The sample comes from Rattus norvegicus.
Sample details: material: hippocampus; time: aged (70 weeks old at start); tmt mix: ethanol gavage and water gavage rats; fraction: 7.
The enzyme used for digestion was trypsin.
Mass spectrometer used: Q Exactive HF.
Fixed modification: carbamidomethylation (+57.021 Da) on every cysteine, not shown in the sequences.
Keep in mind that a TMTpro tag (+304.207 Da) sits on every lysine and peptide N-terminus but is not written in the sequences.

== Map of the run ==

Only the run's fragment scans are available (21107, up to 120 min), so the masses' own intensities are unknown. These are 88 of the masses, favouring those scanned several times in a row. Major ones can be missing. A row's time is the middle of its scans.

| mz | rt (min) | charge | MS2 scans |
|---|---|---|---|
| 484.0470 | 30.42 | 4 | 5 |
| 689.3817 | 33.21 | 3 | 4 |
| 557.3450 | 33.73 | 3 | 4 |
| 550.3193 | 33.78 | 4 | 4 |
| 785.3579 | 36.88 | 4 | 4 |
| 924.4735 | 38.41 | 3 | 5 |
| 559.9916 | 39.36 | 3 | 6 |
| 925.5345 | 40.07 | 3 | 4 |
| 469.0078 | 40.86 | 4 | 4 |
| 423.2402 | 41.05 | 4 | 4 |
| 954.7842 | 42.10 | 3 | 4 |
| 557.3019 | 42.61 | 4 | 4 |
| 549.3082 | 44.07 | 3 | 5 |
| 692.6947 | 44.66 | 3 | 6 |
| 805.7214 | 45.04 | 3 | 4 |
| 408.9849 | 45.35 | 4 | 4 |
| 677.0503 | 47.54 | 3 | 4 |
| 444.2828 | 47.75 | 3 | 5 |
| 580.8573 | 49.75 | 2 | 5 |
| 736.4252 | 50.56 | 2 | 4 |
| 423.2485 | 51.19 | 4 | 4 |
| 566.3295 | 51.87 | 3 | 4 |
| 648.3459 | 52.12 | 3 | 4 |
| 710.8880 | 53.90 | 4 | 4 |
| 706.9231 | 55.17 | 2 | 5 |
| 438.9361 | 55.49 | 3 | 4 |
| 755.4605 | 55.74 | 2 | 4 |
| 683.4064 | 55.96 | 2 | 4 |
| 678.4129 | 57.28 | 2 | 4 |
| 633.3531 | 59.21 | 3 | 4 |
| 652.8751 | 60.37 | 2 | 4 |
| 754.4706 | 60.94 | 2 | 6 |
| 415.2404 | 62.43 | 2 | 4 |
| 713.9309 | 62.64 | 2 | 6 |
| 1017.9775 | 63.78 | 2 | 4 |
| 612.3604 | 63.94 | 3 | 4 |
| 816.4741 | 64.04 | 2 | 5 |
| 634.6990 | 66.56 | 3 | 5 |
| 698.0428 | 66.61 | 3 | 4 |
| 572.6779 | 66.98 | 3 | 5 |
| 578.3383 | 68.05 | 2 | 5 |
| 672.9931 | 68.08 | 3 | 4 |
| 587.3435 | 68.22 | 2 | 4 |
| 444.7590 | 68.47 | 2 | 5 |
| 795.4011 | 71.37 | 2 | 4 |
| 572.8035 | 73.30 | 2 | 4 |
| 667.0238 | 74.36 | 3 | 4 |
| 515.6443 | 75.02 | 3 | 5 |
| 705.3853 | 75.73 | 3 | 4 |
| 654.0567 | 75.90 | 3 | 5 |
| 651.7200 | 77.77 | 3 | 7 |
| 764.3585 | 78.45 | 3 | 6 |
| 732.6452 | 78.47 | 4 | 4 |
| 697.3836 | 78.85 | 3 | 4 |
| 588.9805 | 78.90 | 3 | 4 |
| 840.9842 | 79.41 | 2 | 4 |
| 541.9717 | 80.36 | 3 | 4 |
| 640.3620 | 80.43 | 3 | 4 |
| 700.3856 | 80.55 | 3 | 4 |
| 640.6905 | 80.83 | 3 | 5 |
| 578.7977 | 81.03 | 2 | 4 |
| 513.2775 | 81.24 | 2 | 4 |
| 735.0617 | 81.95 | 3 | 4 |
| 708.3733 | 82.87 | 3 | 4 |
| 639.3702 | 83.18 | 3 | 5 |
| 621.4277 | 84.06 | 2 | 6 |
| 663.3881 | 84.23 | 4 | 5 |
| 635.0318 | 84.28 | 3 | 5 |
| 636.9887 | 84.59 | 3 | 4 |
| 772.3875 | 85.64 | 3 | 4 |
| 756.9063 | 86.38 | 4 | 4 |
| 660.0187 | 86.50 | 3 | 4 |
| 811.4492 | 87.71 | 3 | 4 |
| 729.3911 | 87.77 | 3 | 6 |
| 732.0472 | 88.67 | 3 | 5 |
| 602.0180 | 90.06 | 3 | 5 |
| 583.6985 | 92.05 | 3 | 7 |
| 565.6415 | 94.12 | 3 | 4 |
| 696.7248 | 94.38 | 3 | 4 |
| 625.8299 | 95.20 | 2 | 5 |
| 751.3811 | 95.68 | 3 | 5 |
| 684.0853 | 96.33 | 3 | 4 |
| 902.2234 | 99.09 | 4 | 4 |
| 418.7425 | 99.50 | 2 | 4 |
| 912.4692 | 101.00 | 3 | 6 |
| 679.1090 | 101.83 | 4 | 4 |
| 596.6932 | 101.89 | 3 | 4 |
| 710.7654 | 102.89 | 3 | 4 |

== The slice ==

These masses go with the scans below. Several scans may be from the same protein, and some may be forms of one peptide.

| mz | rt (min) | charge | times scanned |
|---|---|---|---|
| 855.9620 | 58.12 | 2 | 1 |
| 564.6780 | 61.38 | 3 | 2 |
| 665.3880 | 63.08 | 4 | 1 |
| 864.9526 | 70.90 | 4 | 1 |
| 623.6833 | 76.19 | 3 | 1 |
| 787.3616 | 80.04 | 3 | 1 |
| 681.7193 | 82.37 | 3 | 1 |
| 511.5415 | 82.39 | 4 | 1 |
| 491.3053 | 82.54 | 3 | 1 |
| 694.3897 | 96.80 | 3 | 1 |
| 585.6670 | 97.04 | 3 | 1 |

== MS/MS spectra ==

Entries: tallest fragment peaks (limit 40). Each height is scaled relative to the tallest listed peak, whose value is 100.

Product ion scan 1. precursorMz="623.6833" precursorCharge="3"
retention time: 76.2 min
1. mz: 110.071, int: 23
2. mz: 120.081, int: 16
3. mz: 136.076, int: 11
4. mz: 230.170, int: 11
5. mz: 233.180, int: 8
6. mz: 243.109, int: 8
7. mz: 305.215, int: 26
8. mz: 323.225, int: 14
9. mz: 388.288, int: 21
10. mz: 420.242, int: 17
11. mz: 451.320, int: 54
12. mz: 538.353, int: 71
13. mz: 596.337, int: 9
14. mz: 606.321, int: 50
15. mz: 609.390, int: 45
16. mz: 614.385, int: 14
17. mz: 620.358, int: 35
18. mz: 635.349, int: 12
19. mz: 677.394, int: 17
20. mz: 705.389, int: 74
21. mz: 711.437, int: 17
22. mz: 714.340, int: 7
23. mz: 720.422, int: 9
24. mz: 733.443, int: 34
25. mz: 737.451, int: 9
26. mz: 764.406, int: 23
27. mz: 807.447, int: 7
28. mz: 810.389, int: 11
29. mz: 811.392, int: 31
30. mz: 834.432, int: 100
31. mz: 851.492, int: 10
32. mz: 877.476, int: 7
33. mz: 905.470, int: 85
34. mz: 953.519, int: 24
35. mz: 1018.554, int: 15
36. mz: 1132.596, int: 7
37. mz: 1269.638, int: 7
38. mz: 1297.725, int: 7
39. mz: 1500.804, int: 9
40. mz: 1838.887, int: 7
Peak labels: y1 451.320; y2 538.353; y3 609.390; y4 737.451; y5 851.492; b1 420.242; b2 606.321; b3 705.389; b4 834.432; b5 905.470; b6 1018.554; b7 1132.596; y4-NH3 720.422; a3 677.394; a5 877.476; internal-NQ 243.109; intact tag 305.215
Proposed peptide: DWVEALNQASK
Posterior probability: 99%
Protein: RCG43087, isoform CRA_a (Plekha2, A6IW22)

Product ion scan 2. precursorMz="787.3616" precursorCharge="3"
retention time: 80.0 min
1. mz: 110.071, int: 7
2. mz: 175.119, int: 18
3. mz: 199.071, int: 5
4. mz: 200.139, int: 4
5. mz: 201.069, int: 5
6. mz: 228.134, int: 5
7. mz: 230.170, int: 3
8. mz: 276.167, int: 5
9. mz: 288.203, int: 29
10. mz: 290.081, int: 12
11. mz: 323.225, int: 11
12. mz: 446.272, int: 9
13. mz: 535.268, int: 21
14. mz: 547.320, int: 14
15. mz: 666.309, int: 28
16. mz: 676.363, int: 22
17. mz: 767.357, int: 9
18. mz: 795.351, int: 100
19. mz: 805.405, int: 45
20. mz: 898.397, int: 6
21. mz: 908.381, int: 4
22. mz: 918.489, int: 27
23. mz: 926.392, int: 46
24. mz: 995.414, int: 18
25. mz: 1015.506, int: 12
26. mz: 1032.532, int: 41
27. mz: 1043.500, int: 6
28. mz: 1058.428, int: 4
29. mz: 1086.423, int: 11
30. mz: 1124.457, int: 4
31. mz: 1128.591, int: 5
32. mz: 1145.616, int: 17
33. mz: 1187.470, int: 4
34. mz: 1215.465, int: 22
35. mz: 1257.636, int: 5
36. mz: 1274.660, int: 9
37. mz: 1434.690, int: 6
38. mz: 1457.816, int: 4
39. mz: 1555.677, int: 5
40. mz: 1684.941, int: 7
Peak labels: y1 175.119; y2 276.167; y4 446.272; y5 547.320; y6 676.363; y7 805.405; y8 918.489; y9 1032.532; y10 1145.616; y11 1274.660; y12 1434.690; b2 535.268; b3 666.309; b4 795.351; b5 926.392; b6 1086.423; b7 1215.465; b10 1555.677; y9-NH3 1015.506; y10-NH3 1128.591; y11-NH3 1257.636; b5-H2O 908.381; a4 767.357; a5 898.397; a6 1058.428; a7 1187.470; internal-LN-CO 200.139; internal-LN 228.134; internal-CE 290.081
Proposed peptide: DDMEMCELNLEETGLTR
Posterior probability: 99%
Protein: Unconventional myosin-VI (Myo6, A0A8I6ACM8)

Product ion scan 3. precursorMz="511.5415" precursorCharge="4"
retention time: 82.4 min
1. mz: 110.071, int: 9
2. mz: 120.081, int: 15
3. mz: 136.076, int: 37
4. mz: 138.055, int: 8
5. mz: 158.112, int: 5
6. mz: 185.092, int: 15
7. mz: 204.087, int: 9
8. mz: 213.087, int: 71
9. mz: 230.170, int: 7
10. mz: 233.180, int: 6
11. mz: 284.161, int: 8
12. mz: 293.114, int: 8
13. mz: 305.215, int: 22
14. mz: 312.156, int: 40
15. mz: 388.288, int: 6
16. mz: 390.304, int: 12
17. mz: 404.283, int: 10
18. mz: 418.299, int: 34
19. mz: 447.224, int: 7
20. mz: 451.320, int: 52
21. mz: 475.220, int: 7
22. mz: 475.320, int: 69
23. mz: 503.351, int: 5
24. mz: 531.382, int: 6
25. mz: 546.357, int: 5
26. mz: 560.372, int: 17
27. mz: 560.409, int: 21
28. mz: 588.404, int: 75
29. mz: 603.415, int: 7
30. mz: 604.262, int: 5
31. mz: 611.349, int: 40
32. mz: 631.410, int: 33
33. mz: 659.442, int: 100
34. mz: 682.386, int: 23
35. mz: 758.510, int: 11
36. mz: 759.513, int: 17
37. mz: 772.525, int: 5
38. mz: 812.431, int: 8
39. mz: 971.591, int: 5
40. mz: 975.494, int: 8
Peak labels: y1 451.320; y2 611.349; y3 682.386; b1 418.299; b2 475.320; b3 588.404; b4 659.442; b5 758.510; a1 390.304; a3 560.409; internal-PD-CO 185.092; internal-PD 213.087; internal-YE 293.114; internal-VPD 312.156; internal-PDVY 475.220; internal-PDVYE 604.262; imm(Y) 136.076; intact tag 305.215
Proposed peptide: IGIAVPDVYEACK
Posterior probability: 99%
Protein: Lactoylglutathione lyase (Glo1, Q6P7Q4)

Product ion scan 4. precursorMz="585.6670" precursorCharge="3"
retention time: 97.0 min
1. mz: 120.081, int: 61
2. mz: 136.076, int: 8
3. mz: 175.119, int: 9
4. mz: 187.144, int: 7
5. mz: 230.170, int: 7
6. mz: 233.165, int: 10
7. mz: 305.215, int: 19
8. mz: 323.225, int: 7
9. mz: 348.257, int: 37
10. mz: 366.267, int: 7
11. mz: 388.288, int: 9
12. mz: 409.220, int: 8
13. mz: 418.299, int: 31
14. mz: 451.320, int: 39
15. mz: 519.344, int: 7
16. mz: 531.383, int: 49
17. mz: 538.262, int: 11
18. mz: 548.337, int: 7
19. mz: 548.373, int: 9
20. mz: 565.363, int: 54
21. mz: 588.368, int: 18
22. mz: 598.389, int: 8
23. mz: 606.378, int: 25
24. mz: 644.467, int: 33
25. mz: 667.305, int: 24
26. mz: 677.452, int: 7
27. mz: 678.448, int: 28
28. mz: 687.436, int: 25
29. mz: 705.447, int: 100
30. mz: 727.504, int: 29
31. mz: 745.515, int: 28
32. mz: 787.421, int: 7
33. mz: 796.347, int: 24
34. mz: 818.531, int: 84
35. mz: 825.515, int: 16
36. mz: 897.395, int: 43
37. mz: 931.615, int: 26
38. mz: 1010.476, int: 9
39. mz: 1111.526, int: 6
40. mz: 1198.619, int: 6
Peak labels: y1 175.119; y3 409.220; y4 538.262; y5 667.305; y6 796.347; y7 897.395; y8 1010.476; y9 1111.526; b1 418.299; b2 531.383; b3 644.467; b4 745.515; b4-H2O 727.504; imm(F) 120.081; intact tag 305.215
Proposed peptide: LLLTLTEEEFSR
Posterior probability: 99%
Protein: Bifunctional apoptosis regulator (Bfar, Q5PQN2)

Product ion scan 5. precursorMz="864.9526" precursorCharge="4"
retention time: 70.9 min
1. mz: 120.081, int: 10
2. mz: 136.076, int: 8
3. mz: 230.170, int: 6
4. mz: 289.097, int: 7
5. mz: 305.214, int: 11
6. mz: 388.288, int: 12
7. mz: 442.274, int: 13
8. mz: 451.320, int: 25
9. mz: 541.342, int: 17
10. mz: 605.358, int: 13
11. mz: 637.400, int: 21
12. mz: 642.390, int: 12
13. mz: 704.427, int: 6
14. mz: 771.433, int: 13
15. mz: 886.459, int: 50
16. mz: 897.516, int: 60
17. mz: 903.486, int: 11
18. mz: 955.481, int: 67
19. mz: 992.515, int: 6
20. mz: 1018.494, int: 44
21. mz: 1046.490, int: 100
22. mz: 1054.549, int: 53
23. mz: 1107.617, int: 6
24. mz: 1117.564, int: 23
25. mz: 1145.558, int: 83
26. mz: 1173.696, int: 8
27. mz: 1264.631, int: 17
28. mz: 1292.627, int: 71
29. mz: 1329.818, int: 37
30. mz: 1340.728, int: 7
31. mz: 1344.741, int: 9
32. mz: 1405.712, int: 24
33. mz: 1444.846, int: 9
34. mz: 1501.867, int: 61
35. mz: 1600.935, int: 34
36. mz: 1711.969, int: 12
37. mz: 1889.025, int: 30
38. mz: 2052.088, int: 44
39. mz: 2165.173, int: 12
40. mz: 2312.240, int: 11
Peak labels: y1 451.320; y2 637.400; y4 897.516; y5 1329.818; y6 1444.846; y7 1501.867; y8 1600.935; y10 1889.025; y11 2052.088; y12 2165.173; y13 2312.240; b1 442.274; b2 541.342; b3 642.390; b4 771.433; b5 886.459; b6 1046.490; b7 1145.558; b8 1292.627; b9 1405.712; y9-NH3 1711.969; a6 1018.494; a7 1117.564; a8 1264.631; internal-CQ 289.097; internal-GDK 605.358; internal-VGDK 704.427; imm(F) 120.081; imm(Y) 136.076; intact tag 305.214
Proposed peptide: HVTEDCVFIYCQVGDKPYWK
Posterior probability: 99%
Protein: Thioredoxin domain-containing protein 17 (Txndc17, B0K010)

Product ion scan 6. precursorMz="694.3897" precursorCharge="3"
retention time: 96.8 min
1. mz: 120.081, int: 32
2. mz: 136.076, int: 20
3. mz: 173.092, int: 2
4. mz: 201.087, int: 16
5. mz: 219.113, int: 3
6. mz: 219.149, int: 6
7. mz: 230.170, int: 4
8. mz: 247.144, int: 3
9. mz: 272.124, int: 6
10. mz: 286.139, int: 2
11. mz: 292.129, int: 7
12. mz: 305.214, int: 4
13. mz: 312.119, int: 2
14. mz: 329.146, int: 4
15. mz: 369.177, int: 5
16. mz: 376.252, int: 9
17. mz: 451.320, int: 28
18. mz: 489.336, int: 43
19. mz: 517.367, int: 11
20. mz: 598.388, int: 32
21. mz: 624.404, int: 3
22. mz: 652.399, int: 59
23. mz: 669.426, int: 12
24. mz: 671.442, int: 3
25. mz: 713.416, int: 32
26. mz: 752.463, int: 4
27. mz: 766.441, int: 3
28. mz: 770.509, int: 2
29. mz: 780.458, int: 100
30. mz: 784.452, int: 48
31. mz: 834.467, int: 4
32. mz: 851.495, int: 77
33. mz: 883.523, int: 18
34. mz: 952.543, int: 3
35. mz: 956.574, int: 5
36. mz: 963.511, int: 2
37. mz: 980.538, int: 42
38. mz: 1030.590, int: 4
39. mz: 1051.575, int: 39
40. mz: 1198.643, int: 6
Peak labels: y1 451.320; y2 598.388; y3 713.416; y4 784.452; y5 883.523; y6 1030.590; b1 376.252; b2 489.336; b3 652.399; b4 780.458; b5 851.495; b6 980.538; b7 1051.575; b8 1198.643; y4-H2O 766.441; b5-NH3 834.467; b6-NH3 963.511; a3 624.404; a4 752.463; a6 952.543; internal-AE-CO 173.092; internal-AE 201.087; internal-AF 219.113; internal-FV-CO 219.149; internal-FV 247.144; internal-AEA 272.124; internal-VAD 286.139; internal-YQ 292.129; internal-QAE 329.146; imm(F) 120.081; imm(Y) 136.076; intact tag 305.214
Proposed peptide: ALYQAEAFVADFK
Posterior probability: 99%
Protein: Serine protease inhibitor A3K (Serpina3k, P05545)

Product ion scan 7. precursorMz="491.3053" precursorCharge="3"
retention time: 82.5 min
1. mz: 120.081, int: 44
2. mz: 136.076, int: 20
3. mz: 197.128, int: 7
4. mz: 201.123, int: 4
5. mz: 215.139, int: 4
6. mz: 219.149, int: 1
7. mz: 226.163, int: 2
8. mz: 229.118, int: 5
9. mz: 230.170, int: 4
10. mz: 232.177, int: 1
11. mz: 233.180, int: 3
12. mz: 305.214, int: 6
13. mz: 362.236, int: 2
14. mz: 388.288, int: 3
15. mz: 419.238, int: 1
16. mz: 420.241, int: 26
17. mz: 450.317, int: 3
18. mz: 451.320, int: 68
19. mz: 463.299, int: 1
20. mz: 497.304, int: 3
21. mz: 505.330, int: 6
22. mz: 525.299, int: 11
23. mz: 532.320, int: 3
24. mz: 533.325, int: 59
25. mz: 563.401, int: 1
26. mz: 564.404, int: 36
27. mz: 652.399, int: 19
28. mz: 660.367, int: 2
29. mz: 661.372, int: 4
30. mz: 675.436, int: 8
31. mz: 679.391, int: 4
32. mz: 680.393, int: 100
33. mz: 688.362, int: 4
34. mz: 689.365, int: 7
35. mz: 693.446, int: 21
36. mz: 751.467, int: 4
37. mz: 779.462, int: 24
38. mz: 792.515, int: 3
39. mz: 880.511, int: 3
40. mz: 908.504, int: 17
Peak labels: y1 451.320; y1²⁺ 226.163; y2 564.404; y3 693.446; y4 792.515; b1 420.241; b2 533.325; b3 680.393; b4 779.462; b5 908.504; y3-H2O 675.436; a2 505.330; a3 652.399; a4 751.467; a5 880.511; internal-VE-CO 201.123; internal-VE 229.118; imm(F) 120.081; intact tag 305.214
Proposed peptide: DLFVELK
Posterior probability: 99%
Protein: Glypican 4 (Gpc4, Q642B0)

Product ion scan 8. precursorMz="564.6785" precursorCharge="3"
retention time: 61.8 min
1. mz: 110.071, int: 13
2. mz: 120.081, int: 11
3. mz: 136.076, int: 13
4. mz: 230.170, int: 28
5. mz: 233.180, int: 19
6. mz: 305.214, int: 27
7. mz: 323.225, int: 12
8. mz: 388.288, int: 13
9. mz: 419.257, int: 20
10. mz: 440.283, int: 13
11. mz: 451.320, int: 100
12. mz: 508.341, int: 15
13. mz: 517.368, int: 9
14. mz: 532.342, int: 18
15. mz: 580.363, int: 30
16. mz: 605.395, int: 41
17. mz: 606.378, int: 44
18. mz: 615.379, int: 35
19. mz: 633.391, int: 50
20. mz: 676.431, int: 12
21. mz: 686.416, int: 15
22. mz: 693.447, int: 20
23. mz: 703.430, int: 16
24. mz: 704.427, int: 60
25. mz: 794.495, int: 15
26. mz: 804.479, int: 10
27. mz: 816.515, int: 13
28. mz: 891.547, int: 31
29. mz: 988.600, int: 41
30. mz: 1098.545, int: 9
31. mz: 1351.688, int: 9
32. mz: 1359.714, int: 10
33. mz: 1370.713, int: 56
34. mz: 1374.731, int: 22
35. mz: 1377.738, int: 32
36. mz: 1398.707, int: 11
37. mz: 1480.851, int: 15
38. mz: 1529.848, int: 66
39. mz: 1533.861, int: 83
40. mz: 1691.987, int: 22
Peak labels: y1 451.320; y2 580.363; y3 693.447; y4 794.495; y5 891.547; y6 988.600; b1 419.257; b2 532.342; b3 633.391; b4 704.427; b3-H2O 615.379; b4-H2O 686.416; a3 605.395; a4 676.431; intact tag 305.214
Proposed peptide: NLTAPPTLEK
Posterior probability: 99%
Protein: RCG43087, isoform CRA_a (Plekha2, A6IW22)

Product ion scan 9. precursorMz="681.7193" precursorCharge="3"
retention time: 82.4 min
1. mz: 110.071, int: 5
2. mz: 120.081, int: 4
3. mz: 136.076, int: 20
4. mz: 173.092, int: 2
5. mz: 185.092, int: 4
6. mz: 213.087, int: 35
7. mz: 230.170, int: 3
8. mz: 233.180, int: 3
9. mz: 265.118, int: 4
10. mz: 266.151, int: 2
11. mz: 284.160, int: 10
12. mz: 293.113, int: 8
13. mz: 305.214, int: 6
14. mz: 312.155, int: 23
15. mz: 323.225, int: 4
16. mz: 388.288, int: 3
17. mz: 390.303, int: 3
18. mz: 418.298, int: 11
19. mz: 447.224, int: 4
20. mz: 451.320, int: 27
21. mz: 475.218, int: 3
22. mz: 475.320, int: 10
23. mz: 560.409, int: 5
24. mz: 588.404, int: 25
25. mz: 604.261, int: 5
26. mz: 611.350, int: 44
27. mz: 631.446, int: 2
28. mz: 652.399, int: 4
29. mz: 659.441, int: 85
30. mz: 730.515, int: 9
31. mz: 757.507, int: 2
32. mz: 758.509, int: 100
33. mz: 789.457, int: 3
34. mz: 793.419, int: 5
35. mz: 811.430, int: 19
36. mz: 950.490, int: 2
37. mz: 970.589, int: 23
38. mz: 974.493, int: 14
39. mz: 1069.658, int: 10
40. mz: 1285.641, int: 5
Same neutral mass as scan 3, at another charge and at about the same time. Shared peaks include that scan's b1, b2, b3, b4, b5, y1 and y2.
Peak labels: y1 451.320; y2 611.350; y4 811.430; y5 974.493; y8 1285.641; b1 418.298; b2 475.320; b3 588.404; b4 659.441; b5 758.509; b7 970.589; b8 1069.658; y4-H2O 793.419; a1 390.303; a3 560.409; a4 631.446; a5 730.515; internal-PD-CO 185.092; internal-PD 213.087; internal-YE-CO 265.118; internal-YE 293.113; internal-VPD 312.155; internal-PDVY 475.218; internal-PDVYE 604.261; imm(Y) 136.076; intact tag 305.214
Proposed peptide: IGIAVPDVYEACK
Posterior probability: 99%
Protein: Lactoylglutathione lyase (Glo1, Q6P7Q4)

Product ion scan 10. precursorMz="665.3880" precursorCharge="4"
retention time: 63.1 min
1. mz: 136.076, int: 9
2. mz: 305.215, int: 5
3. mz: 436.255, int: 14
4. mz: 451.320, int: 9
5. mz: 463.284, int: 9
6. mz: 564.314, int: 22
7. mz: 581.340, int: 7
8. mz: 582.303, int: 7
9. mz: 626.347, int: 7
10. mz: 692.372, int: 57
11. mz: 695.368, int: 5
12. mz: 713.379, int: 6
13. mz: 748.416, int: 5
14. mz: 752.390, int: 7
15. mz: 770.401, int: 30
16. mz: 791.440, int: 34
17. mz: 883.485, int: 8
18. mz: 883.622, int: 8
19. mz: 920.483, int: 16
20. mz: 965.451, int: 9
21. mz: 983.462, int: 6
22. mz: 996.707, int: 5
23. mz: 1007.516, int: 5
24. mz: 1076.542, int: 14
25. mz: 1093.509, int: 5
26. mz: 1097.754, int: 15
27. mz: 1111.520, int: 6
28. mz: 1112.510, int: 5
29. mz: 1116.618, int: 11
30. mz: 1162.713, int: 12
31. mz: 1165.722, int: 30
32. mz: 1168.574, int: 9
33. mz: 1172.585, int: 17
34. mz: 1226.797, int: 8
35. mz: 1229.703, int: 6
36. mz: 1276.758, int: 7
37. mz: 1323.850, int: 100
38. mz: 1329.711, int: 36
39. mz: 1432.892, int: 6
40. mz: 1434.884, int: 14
Peak labels: y1 451.320; y2 883.622; y3 996.707; y4 1097.754; y5 1226.797; y6 1323.850; b1 436.255; b2 564.314; b3 692.372; b4 791.440; b5 920.483; b6 1007.516; y7-NH3 1434.884; b7-H2O 1076.542; intact tag 305.215
Proposed peptide: MQQVESSLQPETLKK
Posterior probability: 99%
Protein: Serine protease inhibitor A3K (Serpina3k, P05545) (or a close relative)

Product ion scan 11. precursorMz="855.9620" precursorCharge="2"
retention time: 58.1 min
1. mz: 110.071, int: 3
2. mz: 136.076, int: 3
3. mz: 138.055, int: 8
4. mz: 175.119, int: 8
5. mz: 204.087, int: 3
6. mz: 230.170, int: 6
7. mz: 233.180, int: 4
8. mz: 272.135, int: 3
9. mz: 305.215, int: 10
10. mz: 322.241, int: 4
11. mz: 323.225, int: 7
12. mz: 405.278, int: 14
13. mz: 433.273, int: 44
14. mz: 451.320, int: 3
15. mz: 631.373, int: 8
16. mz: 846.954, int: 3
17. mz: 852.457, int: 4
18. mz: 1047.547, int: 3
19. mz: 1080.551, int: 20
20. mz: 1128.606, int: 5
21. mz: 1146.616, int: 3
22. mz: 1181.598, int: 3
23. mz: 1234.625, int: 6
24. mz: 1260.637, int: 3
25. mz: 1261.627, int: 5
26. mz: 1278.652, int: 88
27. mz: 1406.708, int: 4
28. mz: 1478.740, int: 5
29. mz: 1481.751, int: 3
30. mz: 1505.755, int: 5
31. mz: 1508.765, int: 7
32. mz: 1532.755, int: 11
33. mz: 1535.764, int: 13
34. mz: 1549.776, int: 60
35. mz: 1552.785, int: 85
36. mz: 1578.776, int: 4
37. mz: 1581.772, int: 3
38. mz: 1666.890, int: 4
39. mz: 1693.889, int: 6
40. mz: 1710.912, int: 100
Peak labels: y1 175.119; y7 852.457; y9 1080.551; y10 1181.598; y11 1278.652; b1 433.273; b3 631.373; b7 1047.547; b8 1146.616; y2-NH3 272.135; y11-H2O 1260.637; y11-NH3 1261.627; b8-H2O 1128.606; a1 405.278; p-H2O²⁺ 846.954; p 1710.912; imm(Y) 136.076; intact tag 305.215
Proposed peptide: QPTPMSTVLYNR
Posterior probability: 99%
Protein: NudC domain-containing protein 1 (Nudcd1, A0A9K3Y8F7)

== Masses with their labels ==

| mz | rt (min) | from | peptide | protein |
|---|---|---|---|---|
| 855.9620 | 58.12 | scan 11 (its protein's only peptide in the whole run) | QPTPMSTVLYNR | Nudcd1 (rests on one peptide) |
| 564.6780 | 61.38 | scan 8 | NLTAPPTLEK | Plekha2 |
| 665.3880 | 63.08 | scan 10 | MQQVESSLQPETLKK | Serpina3k (or a close relative) |
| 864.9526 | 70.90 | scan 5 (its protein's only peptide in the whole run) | HVTEDCVFIYCQVGDKPYWK | Txndc17 (rests on one peptide) |
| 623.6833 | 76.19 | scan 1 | DWVEALNQASK | Plekha2 |
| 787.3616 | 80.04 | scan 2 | DDMEMCELNLEETGLTR | Myo6 |
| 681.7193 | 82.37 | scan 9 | IGIAVPDVYEACK | Glo1 |
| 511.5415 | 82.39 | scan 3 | IGIAVPDVYEACK | Glo1 |
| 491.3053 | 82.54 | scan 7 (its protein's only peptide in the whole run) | DLFVELK | Gpc4 (rests on one peptide) |
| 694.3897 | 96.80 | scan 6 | ALYQAEAFVADFK | Serpina3k |
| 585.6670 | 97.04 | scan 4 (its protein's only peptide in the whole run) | LLLTLTEEEFSR | Bfar (rests on one peptide) |

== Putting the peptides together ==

- Scans 1 and 8: 2 peptides of RCG43087, isoform CRA_a (Plekha2, A6IW22). These scans cover residues 103-113 and 131-140 of its 426 residues.
- Scans 6 and 10: 2 peptides of Serine protease inhibitor A3K (Serpina3k, P05545). These scans cover residues 155-167 and 280-294 of its 416 residues. 1 of the peptides could also come from a close relative.